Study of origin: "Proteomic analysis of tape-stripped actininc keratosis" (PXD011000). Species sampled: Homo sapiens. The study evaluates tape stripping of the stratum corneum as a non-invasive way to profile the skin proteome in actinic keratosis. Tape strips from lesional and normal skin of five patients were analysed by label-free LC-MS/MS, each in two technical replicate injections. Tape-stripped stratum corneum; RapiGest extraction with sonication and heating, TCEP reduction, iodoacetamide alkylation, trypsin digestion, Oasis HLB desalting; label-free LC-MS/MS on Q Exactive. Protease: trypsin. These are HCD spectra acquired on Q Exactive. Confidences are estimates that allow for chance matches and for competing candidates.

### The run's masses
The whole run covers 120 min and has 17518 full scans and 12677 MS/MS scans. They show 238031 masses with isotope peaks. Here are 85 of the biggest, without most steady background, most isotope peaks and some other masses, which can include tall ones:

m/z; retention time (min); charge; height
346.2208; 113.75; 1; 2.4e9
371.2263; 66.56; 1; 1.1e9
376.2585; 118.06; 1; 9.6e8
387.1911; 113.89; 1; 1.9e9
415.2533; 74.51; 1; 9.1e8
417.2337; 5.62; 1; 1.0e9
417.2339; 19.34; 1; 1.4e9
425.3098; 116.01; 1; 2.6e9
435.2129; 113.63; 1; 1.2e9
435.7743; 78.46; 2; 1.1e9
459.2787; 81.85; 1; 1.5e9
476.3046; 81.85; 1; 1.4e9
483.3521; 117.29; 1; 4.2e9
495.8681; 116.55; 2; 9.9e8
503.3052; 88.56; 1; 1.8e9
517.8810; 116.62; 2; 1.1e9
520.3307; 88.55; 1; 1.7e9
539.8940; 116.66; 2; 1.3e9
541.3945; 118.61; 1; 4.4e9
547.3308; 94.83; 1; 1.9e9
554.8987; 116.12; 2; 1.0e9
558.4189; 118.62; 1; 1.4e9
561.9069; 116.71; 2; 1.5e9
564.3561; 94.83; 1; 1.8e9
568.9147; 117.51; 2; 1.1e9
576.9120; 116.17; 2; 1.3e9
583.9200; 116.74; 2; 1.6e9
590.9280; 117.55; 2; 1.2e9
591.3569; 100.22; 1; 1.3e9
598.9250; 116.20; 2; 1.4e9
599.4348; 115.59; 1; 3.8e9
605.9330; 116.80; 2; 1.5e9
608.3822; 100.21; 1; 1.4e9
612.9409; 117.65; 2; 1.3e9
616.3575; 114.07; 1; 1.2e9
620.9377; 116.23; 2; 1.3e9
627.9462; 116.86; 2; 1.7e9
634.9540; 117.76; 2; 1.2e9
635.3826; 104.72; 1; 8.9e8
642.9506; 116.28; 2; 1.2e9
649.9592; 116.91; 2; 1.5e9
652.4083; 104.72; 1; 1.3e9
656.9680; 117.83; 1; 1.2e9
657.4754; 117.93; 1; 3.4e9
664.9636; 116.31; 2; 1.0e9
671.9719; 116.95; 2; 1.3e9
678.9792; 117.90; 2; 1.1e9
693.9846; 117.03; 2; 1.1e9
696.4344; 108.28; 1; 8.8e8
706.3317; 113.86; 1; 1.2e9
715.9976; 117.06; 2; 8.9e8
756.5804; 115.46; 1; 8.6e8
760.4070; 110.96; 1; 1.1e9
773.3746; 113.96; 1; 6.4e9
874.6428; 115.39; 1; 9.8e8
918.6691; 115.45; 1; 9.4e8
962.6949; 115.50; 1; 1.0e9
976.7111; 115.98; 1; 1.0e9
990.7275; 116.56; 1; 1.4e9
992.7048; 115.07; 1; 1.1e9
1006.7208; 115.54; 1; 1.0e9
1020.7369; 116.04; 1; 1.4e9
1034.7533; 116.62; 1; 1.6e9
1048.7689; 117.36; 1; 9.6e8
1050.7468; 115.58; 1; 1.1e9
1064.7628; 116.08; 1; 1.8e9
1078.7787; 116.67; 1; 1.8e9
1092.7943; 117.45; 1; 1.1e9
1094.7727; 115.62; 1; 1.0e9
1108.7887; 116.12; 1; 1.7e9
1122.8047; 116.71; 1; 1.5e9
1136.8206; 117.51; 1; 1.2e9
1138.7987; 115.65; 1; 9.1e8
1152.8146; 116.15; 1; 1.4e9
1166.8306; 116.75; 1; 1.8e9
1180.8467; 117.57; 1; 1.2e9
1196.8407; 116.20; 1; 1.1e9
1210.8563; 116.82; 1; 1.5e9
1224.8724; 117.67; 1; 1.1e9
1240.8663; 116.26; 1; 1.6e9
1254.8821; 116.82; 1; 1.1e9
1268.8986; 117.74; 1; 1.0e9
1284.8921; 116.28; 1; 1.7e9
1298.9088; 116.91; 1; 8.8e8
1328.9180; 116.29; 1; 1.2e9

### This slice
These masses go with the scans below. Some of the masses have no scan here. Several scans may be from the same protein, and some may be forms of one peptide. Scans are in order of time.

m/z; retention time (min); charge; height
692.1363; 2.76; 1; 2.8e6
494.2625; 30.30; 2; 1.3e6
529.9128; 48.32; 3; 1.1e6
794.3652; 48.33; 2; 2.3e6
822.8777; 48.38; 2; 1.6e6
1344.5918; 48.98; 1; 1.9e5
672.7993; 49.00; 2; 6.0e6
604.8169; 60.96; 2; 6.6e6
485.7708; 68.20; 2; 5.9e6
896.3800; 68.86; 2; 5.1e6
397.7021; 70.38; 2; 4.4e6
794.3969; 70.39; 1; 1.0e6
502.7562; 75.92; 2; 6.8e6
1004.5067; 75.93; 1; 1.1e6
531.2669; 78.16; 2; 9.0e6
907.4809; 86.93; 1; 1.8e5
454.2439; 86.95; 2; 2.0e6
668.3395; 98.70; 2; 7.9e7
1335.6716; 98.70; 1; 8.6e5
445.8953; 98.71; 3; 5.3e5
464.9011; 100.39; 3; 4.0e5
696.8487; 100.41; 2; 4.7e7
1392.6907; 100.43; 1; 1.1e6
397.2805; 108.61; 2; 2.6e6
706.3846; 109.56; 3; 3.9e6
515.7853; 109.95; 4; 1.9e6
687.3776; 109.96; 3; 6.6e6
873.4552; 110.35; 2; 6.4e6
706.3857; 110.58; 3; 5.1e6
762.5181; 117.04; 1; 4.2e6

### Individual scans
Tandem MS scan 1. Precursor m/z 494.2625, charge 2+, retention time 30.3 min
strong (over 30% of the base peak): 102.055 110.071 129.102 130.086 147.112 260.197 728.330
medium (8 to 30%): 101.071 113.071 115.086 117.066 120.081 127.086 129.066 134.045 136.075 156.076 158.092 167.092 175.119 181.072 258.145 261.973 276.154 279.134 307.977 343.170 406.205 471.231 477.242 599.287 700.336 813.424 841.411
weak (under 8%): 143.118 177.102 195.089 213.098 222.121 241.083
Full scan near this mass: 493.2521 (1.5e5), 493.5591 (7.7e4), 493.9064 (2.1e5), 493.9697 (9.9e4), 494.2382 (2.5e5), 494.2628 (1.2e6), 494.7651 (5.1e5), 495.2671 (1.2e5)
Peak identities: 147.112: y1 +K, 260.197: y2 +I, 343.170: b2 +[+57.0215]-RE, 471.231: b3 +Q, 599.287: b4 +Q, 728.330: b5 +E, 841.411: b6 +I, 129.102: y1-H2O, 130.086: y1-NH3, 700.336: a5, 813.424: a6, 101.071: immonium Q, 102.055: immonium E
Possible sequences:
1. [+57.0215]-REQQEIK, tentative, 55%
2. RE[+57.0215]QQEIK, speculative, 15%
Localization is not certain.
Source protein: Desmocollin-1 (DSC1, Q08554) (or a close relative), if the peptide is right

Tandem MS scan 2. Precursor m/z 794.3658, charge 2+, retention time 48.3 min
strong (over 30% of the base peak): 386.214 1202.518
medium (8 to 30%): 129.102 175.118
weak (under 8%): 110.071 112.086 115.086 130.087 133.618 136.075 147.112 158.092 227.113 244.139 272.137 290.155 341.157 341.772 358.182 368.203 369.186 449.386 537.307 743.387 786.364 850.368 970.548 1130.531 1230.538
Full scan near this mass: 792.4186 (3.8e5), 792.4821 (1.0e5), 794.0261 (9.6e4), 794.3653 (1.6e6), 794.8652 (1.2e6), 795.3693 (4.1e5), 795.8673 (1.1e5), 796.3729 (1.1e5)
Peak identities: 175.118: y1 +R, 386.214: y3 +PN, 1230.538: y12, 244.139: b2 +SR, 358.182: b3 +N, 1202.518: b12, 158.092: y1-NH3, 272.137: y2-NH3, 368.203: y3-H2O, 369.186: y3-NH3, 227.113: b2-NH3, 341.157: b3-NH3, 112.086: immonium R-NH3
Possible sequences:
1. SRNPGSSC[+57.0215]IGADPNR, good, 90%
Source protein: Carboxypeptidase A4 (CPA4, Q9UI42)

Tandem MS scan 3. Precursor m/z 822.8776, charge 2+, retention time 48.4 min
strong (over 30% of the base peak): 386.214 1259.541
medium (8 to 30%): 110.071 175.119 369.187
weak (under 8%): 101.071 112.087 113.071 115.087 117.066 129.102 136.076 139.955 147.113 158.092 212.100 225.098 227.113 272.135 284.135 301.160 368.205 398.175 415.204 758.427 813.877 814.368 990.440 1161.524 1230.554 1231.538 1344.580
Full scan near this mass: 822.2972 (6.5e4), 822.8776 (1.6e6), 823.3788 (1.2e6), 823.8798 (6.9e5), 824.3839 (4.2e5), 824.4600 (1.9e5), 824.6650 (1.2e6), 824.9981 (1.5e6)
Peak identities: 175.119: y1 +R, 386.214: y3 +PN, 1230.554: y12, 301.160: b2 +[+57.0215]-SR, 415.204: b3 +N, 1259.541: b12, 158.092: y1-NH3, 272.135: y2-NH3, 368.205: y3-H2O, 369.187: y3-NH3, 284.135: b2-NH3, 398.175: b3-NH3, 117.066: a1, 1231.538: a12, 813.877: precursor-H2O²⁺, 814.368: precursor-NH3²⁺, 112.087: immonium R-NH3
Possible sequences:
1. [+57.0215]-SRNPGSSC[+57.0215]IGADPNR, tentative, 40%
Source protein: Carboxypeptidase A4 (CPA4, Q9UI42), if the peptide is right

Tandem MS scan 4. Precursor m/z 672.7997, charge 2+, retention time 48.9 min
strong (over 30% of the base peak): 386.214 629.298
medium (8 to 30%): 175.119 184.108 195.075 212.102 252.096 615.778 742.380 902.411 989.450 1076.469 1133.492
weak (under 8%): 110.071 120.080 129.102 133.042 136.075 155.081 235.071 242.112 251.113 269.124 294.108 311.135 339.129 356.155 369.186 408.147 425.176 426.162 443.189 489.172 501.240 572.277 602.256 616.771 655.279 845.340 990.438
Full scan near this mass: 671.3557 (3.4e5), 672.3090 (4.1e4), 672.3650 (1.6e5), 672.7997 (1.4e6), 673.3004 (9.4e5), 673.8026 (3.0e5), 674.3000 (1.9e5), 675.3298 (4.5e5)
Peak identities: 175.119: y1 +R, 386.214: y3 +PN, 501.240: y4 +D, 572.277: y5 +A, 629.298: y6 +G, 742.380: y7 +I, 902.411: y8 +C[+57.0215], 989.450: y9 +S, 1076.469: y10 +S, 1133.492: y11 +G, 615.778: y12²⁺ +P, 212.102: b2 +NP, 269.124: b3 +G, 356.155: b4 +S, 443.189: b5 +S, 369.186: y3-NH3, 195.075: b2-NH3, 251.113: b3-H2O, 252.096: b3-NH3, 339.129: b4-NH3, 425.176: b5-H2O, 426.162: b5-NH3, 184.108: a2, 155.081: PG internal, 242.112: PGS internal, 489.172: PGSSC[+57.0215] internal, 602.256: PGSSC[+57.0215]I internal, 133.042: immonium C(cam)
Possible sequences:
1. NPGSSC[+57.0215]IGADPNR, firm, 99%
Source protein: Carboxypeptidase A4 (CPA4, Q9UI42)

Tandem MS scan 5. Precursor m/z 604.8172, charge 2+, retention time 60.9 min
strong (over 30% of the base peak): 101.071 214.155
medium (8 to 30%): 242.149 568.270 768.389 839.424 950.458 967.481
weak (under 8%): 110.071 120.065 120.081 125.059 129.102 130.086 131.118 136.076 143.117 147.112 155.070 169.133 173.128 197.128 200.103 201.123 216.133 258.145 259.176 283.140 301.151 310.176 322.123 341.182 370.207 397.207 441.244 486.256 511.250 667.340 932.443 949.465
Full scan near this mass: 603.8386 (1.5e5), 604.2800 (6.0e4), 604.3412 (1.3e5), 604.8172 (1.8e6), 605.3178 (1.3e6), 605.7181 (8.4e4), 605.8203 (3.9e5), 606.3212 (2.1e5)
Peak identities: 147.112: y1 +K, 310.176: y2 +Y, 397.207: y3 +S, 511.250: y4 +N, 568.270: y5 +G, 667.340: y6 +V, 768.389: y7 +T, 839.424: y8 +A, 967.481: y9 +Q, 242.149: b2 +[+57.0215]-AL, 370.207: b3 +Q, 441.244: b4 +A, 129.102: y1-H2O, 130.086: y1-NH3, 949.465: y9-H2O, 950.458: y9-NH3, 101.071: a1, 214.155: a2, 173.128: TV-CO internal, 200.103: QA internal, 201.123: TV internal, 258.145: TVG internal, 283.140: QAT-H2O internal, 301.151: QAT internal, 136.076: immonium Y
Possible sequences:
1. [+57.0215]-ALQATVGNSYK, tentative, 60%
Source protein: Lysosome-associated membrane glycoprotein 1 (LAMP1, P11279), if the peptide is right

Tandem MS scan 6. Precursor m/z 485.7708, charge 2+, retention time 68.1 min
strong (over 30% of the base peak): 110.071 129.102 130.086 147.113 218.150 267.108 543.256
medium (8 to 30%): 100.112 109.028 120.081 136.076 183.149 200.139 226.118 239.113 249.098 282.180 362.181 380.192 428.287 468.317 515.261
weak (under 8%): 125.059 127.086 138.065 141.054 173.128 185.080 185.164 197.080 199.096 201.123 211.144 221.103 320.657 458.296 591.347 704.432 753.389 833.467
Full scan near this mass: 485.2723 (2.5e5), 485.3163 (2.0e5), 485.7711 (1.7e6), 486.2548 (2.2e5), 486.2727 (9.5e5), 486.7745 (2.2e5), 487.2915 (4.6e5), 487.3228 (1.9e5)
Peak identities: 147.113: y1 +K, 833.467: y7, 239.113: b2 +HT, 320.657: b5²⁺ +KD[+57.0215]T, 129.102: y1-H2O, 130.086: y1-NH3, 221.103: b2-H2O, 110.071: immonium H
Possible sequences:
1. HTKD[+57.0215]TALK, speculative, 30%
2. HTK[+57.0215]DTLAK, speculative, 25%
3. HTK[+57.0215]DTALK, speculative, 15%
Source protein: Desmocollin-1 (DSC1, Q08554), if the peptide is right

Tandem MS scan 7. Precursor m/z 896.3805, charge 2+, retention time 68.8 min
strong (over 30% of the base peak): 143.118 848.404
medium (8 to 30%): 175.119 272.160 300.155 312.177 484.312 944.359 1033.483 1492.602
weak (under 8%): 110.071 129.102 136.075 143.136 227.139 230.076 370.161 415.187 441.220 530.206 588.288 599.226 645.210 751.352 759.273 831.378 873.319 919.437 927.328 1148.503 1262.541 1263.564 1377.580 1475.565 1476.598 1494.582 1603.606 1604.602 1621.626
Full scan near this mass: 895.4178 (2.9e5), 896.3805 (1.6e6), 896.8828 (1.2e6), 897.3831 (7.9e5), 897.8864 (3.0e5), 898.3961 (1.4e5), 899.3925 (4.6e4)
Peak identities: 175.119: y1 +R, 312.177: y2 +H, 441.220: y3 +E, 588.288: y4 +F, 751.352: y5 +Y, 848.404: y6 +P, 919.437: y7 +A, 1033.483: y8 +N, 1148.503: y9 +D, 1262.541: y10 +N, 1377.580: y11 +D, 1492.602: y12 +D, 300.155: b2 +[+57.0215]-IE, 415.187: b3 +D, 530.206: b4 +D, 759.273: b6 +ND, 873.319: b7 +N, 944.359: b8 +A, 831.378: y6-NH3, 1475.565: y12-NH3, 927.328: b8-NH3, 143.118: a1, 272.160: a2, 230.076: DN internal, 110.071: immonium H, 136.075: immonium Y
Possible sequences:
1. [+57.0215]-IEDDNDNAPYFEHR, tentative, 60%
2. IE[+57.0215]DDNDNAPYFEHR, speculative, 5%
Localization is not certain.
Source protein: Desmocollin-1 (DSC1, Q08554), if the peptide is right

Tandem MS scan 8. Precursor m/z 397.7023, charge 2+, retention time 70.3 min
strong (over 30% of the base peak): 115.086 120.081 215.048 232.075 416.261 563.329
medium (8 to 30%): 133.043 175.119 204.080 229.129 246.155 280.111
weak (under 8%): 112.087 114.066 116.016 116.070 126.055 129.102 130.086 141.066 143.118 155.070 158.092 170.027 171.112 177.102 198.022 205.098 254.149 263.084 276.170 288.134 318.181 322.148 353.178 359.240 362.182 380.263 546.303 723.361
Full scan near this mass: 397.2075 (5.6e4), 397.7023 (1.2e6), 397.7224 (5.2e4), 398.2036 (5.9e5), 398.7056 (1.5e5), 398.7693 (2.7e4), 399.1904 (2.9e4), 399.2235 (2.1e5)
Peak identities: 175.119: y1 +R, 246.155: y2 +A, 359.240: y3 +L, 416.261: y4 +G, 563.329: y5 +F, 723.361: y6 +C[+57.0215], 362.182: y6²⁺, 232.075: b2 +AC[+57.0215], 158.092: y1-NH3, 229.129: y2-NH3, 546.303: y5-NH3, 204.080: a2, 143.118: GL-CO internal, 171.112: GL internal, 177.102: FG-CO internal, 205.098: FG internal, 318.181: FGL internal, 112.087: immonium R-NH3, 120.081: immonium F, 133.043: immonium C(cam)
Possible sequences:
1. AC[+57.0215]FGLAR, firm, 99%
Source protein: Arginase-1 (ARG1, P05089)

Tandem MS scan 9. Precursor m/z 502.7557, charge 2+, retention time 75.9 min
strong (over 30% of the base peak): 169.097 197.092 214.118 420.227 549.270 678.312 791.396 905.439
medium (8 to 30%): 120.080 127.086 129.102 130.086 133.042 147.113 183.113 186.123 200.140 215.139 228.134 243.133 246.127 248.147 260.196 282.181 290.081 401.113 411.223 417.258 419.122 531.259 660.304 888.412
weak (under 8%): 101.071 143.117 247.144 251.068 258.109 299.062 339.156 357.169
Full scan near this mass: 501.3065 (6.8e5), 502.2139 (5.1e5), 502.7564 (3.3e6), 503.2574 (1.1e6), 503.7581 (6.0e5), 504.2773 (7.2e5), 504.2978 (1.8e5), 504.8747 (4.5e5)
Peak identities: 147.113: y1 +K, 260.196: y2 +L, 420.227: y3 +C[+57.0215], 549.270: y4 +E, 678.312: y5 +E, 791.396: y6 +L, 905.439: y7 +N, 214.118: b2 +VN, 129.102: y1-H2O, 130.086: y1-NH3, 531.259: y4-H2O, 660.304: y5-H2O, 888.412: y7-NH3, 197.092: b2-NH3, 186.123: a2, 200.140: NL-CO internal, 215.139: LE-CO internal, 228.134: NL internal, 243.133: LE internal, 290.081: EC[+57.0215] internal, 401.113: EEC[+57.0215]-H2O internal, 419.122: EEC[+57.0215] internal, 133.042: immonium C(cam)
Possible sequences:
1. VNLEEC[+57.0215]LK, firm, 99%
Source protein: Desmocollin-1 (DSC1, Q08554)

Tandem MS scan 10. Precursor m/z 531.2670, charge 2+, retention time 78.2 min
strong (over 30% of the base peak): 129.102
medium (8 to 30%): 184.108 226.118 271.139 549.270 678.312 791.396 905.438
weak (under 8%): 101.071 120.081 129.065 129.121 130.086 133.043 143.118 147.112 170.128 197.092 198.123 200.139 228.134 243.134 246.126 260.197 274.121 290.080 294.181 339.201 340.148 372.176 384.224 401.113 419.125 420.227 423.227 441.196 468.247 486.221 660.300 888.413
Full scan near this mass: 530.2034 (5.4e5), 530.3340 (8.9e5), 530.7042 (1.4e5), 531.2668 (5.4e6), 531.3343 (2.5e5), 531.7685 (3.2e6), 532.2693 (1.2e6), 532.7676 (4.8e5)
Relative to scan 9, this peptide measures about 57.02 Da heavier. The peaks in common include scan 9's y1, y2, y3, y4, y5, y6 and y7. Moved by the same mass: that scan's b2 to 271.139.
Peak identities: 147.112: y1 +K, 260.197: y2 +L, 420.227: y3 +C[+57.0215], 549.270: y4 +E, 678.312: y5 +E, 791.396: y6 +L, 905.438: y7 +N, 271.139: b2 +[+57.0215]-VN, 384.224: b3 +L, 130.086: y1-NH3, 660.300: y5-H2O, 888.413: y7-NH3, 129.102: a1, 200.139: NL-CO internal, 228.134: NL internal, 243.134: LE internal, 246.126: C[+57.0215]L-CO internal, 274.121: C[+57.0215]L internal, 290.080: EC[+57.0215] internal, 372.176: LEE internal, 401.113: EEC[+57.0215]-H2O internal, 419.125: EEC[+57.0215] internal, 486.221: NLEE internal, 133.043: immonium C(cam)
Possible sequences:
1. [+57.0215]-VNLEEC[+57.0215]LK, good, 85%
Source protein: Desmocollin-1 (DSC1, Q08554)

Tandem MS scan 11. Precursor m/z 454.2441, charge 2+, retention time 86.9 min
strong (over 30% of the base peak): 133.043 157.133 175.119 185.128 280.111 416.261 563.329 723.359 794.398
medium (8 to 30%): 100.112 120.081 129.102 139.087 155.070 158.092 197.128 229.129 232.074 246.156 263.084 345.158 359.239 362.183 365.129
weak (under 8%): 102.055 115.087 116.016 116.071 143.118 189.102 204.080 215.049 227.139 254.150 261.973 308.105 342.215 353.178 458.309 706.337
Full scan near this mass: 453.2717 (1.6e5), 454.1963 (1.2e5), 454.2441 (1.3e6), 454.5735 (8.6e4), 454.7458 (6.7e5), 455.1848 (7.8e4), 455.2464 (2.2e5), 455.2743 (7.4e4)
Relative to scan 8, the neutral mass is about 113.08 Da heavier. Shared peaks include that scan's y1, y2, y3, y4, y5, y6 and y6²⁺. Moved by the same mass: that scan's b2 to 345.158 (b3 here).
Peak identities: 175.119: y1 +R, 246.156: y2 +A, 359.239: y3 +L, 416.261: y4 +G, 563.329: y5 +F, 723.359: y6 +C[+57.0215], 362.183: y6²⁺, 794.398: y7 +A, 185.128: b2 +LA, 345.158: b3 +C[+57.0215], 158.092: y1-NH3, 229.129: y2-NH3, 342.215: y3-NH3, 706.337: y6-NH3, 157.133: a2, 204.080: AC[+57.0215]-CO internal, 232.074: AC[+57.0215] internal, 280.111: C[+57.0215]F-CO internal, 308.105: C[+57.0215]F internal, 365.129: C[+57.0215]FG internal, 120.081: immonium F, 133.043: immonium C(cam)
Possible sequences:
1. LAC[+57.0215]FGLAR, firm, 99%
Source protein: Arginase-1 (ARG1, P05089)

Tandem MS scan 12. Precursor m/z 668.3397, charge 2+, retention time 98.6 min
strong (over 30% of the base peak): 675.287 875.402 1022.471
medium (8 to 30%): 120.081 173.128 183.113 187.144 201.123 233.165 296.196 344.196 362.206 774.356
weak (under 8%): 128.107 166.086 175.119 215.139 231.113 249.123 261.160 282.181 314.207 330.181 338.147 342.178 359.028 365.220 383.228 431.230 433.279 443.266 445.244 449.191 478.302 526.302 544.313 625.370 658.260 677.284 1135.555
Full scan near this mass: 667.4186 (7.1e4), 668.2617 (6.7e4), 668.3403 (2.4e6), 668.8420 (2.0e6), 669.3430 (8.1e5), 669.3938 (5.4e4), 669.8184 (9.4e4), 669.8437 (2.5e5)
Peak identities: 175.119: y1 +R, 449.191: y3 +NC[+57.0215], 675.287: y5 +PE, 338.147: y5²⁺, 774.356: y6 +V, 875.402: y7 +T, 1022.471: y8 +F, 1135.555: y9 +I, 201.123: b2 +VT, 314.207: b3 +I, 658.260: y5-NH3, 183.113: b2-H2O, 296.196: b3-H2O, 443.266: b4-H2O, 544.313: b5-H2O, 173.128: a2, 187.144: TI-CO internal, 215.139: TI internal, 231.113: FT-H2O internal, 233.165: IF-CO internal, 249.123: FT internal, 261.160: IF internal, 344.196: TIF-H2O internal, 362.206: TIF internal, 445.244: FTVP internal, 120.081: immonium F
Possible sequences:
1. VTIFTVPENC[+57.0215]R, firm, 99%
Source protein: Desmocollin-1 (DSC1, Q08554)

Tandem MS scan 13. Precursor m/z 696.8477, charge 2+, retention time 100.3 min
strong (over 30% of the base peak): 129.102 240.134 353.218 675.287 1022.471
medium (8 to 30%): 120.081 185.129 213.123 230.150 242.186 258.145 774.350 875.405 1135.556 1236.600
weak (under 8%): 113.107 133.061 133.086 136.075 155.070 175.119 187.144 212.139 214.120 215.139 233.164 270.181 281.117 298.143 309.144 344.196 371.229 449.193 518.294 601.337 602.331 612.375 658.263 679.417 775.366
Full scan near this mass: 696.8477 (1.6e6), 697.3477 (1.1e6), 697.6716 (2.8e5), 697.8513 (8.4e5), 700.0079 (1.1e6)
Compared with scan 12, the neutral mass is about 57.02 Da heavier. Recurring here: scan 12's y1, y3, y5, y6, y7, y8 and y9. Moved by the same mass: scan 12's b2 to 258.145, b3 to 371.229.
Peak identities: 175.119: y1 +R, 449.193: y3 +NC[+57.0215], 675.287: y5 +PE, 774.350: y6 +V, 875.405: y7 +T, 1022.471: y8 +F, 1135.556: y9 +I, 1236.600: y10 +T, 258.145: b2 +[+57.0215]-VT, 371.229: b3 +I, 518.294: b4 +F, 658.263: y5-NH3, 240.134: b2-H2O, 353.218: b3-H2O, 601.337: b5-H2O, 129.102: a1, 230.150: a2, 187.144: TI-CO internal, 215.139: TI internal, 120.081: immonium F
Possible sequences:
1. [+57.0215]-VTIFTVPENC[+57.0215]R, good, 85%
Source protein: Desmocollin-1 (DSC1, Q08554)

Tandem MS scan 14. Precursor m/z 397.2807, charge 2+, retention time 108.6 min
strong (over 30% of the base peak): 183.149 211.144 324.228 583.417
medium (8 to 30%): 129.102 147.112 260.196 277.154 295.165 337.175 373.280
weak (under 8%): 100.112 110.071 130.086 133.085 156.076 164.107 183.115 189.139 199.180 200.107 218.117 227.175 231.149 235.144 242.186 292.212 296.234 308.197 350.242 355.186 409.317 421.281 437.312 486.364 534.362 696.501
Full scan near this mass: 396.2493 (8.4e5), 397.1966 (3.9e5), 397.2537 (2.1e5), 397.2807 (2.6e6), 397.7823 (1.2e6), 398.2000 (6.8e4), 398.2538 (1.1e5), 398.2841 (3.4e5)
Peak identities: 147.112: y1 +K, 260.196: y2 +I, 373.280: y3 +I, 486.364: y4 +L, 583.417: y5 +P, 292.212: y5²⁺, 696.501: y6 +L, 211.144: b2 +PL, 308.197: b3 +P, 421.281: b4 +L, 534.362: b5 +I, 129.102: y1-H2O, 130.086: y1-NH3, 242.186: y2-H2O, 183.149: a2, 199.180: LI-CO internal, 227.175: LI internal, 324.228: LPL internal, 437.312: LPLI internal
Possible sequences:
1. PLPLIIK, firm, 99%
Source protein: Desmocollin-1 (DSC1, Q08554) (or a close relative)

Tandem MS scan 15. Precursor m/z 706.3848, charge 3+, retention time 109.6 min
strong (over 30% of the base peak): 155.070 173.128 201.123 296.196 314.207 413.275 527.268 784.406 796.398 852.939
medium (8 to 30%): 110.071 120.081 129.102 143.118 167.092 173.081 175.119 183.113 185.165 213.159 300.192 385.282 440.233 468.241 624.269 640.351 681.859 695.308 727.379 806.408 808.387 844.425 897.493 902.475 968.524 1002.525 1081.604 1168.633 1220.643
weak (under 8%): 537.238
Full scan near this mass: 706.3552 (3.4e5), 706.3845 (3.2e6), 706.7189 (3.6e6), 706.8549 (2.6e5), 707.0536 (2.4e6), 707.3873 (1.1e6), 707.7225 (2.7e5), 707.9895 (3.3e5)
Peak identities: 175.119: y1 +R, 440.233: y4 +GHA, 527.268: y5 +S, 640.351: y6 +I, 727.379: y7 +S, 784.406: y8 +G, 897.493: y9 +I, 968.524: y10 +A, 1081.604: y11 +L, 1168.633: y12 +S, 681.859: y13²⁺ +H[+57.0215], 796.398: y16²⁺ +GGD, 852.939: y17²⁺ +L, 902.475: y18²⁺ +V, 1002.525: y20²⁺ +SL, 201.123: b2 +IS, 314.207: b3 +L, 413.275: b4 +V, 1220.643: b12, 844.425: y17-NH3²⁺, 183.113: b2-H2O, 296.196: b3-H2O, 173.128: a2, 385.282: a4, 185.165: LV-CO internal, 213.159: LV internal, 300.192: SLV internal, 110.071: immonium H
Possible sequences:
1. ISLVLGGDH[+57.0215]SLAIGSISGHAR, good, 90%
Source protein: Arginase-1 (ARG1, P05089)

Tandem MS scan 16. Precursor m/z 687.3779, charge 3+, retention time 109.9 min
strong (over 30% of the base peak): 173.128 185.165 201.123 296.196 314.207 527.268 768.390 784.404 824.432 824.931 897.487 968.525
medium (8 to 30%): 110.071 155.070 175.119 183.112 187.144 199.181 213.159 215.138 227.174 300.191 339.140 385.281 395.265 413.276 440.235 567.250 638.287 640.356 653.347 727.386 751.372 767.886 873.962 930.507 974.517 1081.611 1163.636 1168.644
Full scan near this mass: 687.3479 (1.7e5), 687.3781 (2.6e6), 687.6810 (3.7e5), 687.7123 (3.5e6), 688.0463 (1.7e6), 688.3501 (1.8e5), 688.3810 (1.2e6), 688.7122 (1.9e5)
Relative to scan 15, this peptide measures about 57.02 Da lighter. The peaks in common include scan 15's y5, y6, y7, y8, y9, y10, y11 and y12. Shifted by that mass, divided by the ion's charge: that scan's b12 to 1163.636, y13²⁺ to 653.347, y16²⁺ to 767.886, y17²⁺ to 824.432, y18²⁺ to 873.962.
Peak identities: 175.119: y1 +R, 440.235: y4 +GHA, 527.268: y5 +S, 640.356: y6 +I, 727.386: y7 +S, 784.404: y8 +G, 897.487: y9 +I, 968.525: y10 +A, 1081.611: y11 +L, 1168.644: y12 +S, 653.347: y13²⁺ +H, 767.886: y16²⁺ +GGD, 824.432: y17²⁺ +L, 873.962: y18²⁺ +V, 930.507: y19²⁺ +L, 201.123: b2 +IS, 314.207: b3 +L, 413.276: b4 +V, 1163.636: b12, 183.112: b2-H2O, 296.196: b3-H2O, 395.265: b4-H2O, 173.128: a2, 385.281: a4, 185.165: LV-CO internal, 213.159: LV internal, 300.191: SLV internal, 110.071: immonium H, 768.390: y16²⁺ isotope, 824.931: y17²⁺ isotope
Possible sequences:
1. ISLVLGGDHSLAIGSISGHAR, firm, 99%
Source protein: Arginase-1 (ARG1, P05089)

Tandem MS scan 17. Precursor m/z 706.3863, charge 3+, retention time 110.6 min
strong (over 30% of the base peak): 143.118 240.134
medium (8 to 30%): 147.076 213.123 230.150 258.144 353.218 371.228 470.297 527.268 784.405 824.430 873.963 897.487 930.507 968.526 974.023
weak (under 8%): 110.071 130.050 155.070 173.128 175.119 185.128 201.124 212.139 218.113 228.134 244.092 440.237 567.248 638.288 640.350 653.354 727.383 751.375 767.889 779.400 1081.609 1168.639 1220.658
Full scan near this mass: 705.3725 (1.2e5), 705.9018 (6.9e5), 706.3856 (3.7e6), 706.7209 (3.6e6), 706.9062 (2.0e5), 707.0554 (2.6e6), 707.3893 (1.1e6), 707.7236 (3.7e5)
The same precursor as scan 15. A modification may sit on another residue here, which would move the fragments between the two sites. Recurring here: that scan's y5, y6, y7, y8, y9, y10, y11 and y12.
Peak identities: 175.119: y1 +R, 440.237: y4 +GHA, 527.268: y5 +S, 640.350: y6 +I, 727.383: y7 +S, 784.405: y8 +G, 897.487: y9 +I, 968.526: y10 +A, 1081.609: y11 +L, 1168.639: y12 +S, 653.354: y13²⁺ +H, 767.889: y16²⁺ +GGD, 824.430: y17²⁺ +L, 873.963: y18²⁺ +V, 930.507: y19²⁺ +L, 974.023: y20²⁺ +S, 258.144: b2 +[+57.0215]-IS, 371.228: b3 +L, 470.297: b4 +V, 1220.658: b12, 240.134: b2-H2O, 353.218: b3-H2O, 143.118: a1, 230.150: a2, 173.128: SL-CO internal, 185.128: LA internal, 201.124: SL internal, 228.134: LGG internal, 110.071: immonium H
Possible sequences:
1. [+57.0215]-ISLVLGGDHSLAIGSISGHAR, good, 85%
Source protein: Arginase-1 (ARG1, P05089)

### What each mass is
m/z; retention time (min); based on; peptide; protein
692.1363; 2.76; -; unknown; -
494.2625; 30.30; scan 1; [+57.0215]-REQQEIK (uncertain); DSC1 (or a close relative), if the peptide is right
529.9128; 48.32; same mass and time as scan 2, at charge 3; SRNPGSSC[+57.0215]IGADPNR; CPA4
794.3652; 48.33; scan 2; SRNPGSSC[+57.0215]IGADPNR; CPA4
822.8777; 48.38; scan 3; [+57.0215]-SRNPGSSC[+57.0215]IGADPNR (only a guess); CPA4, if the peptide is right
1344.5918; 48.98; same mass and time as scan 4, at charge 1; NPGSSC[+57.0215]IGADPNR; CPA4
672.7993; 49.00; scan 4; NPGSSC[+57.0215]IGADPNR; CPA4
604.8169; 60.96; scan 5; [+57.0215]-ALQATVGNSYK (uncertain); LAMP1, if the peptide is right
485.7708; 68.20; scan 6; HTKD[+57.0215]TALK (only a guess); DSC1, if the peptide is right
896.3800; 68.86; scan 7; [+57.0215]-IEDDNDNAPYFEHR (uncertain); DSC1, if the peptide is right
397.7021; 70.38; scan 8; AC[+57.0215]FGLAR; ARG1
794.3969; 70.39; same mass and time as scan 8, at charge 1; AC[+57.0215]FGLAR; ARG1
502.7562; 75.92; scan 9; VNLEEC[+57.0215]LK; DSC1
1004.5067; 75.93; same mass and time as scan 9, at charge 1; VNLEEC[+57.0215]LK; DSC1
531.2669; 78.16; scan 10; [+57.0215]-VNLEEC[+57.0215]LK; DSC1
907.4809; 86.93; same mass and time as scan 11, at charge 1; LAC[+57.0215]FGLAR; ARG1
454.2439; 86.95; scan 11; LAC[+57.0215]FGLAR; ARG1
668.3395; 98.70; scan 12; VTIFTVPENC[+57.0215]R; DSC1
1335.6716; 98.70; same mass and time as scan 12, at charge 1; VTIFTVPENC[+57.0215]R; DSC1
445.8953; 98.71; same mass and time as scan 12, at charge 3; VTIFTVPENC[+57.0215]R; DSC1
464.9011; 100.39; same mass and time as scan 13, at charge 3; [+57.0215]-VTIFTVPENC[+57.0215]R; DSC1
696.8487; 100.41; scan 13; [+57.0215]-VTIFTVPENC[+57.0215]R; DSC1
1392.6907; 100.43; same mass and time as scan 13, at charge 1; [+57.0215]-VTIFTVPENC[+57.0215]R; DSC1
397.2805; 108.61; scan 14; PLPLIIK; DSC1 (or a close relative)
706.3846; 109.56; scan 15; ISLVLGGDH[+57.0215]SLAIGSISGHAR; ARG1
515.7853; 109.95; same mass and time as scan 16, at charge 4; ISLVLGGDHSLAIGSISGHAR; ARG1
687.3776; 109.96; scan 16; ISLVLGGDHSLAIGSISGHAR; ARG1
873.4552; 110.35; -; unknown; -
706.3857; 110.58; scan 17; [+57.0215]-ISLVLGGDHSLAIGSISGHAR; ARG1
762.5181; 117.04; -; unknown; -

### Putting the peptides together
- Scans 2 and 4: 2 peptides of Carboxypeptidase A4 (CPA4, Q9UI42). These scans cover residues 243-257 of its 421 residues. Scan 3 may belong here too.
- Scans 8, 11, 15, 16 and 17: 3 peptides of Arginase-1 (ARG1, P05089). These scans cover residues 93-113 and 301-308 of its 322 residues.
- Scans 9, 10, 12, 13 and 14: 3 peptides of Desmocollin-1 (DSC1, Q08554). These scans cover residues 50-57, 225-231 and 246-256 of its 894 residues. 1 of the peptides could also come from a close relative. Scans 1, 6 and 7 may belong here too.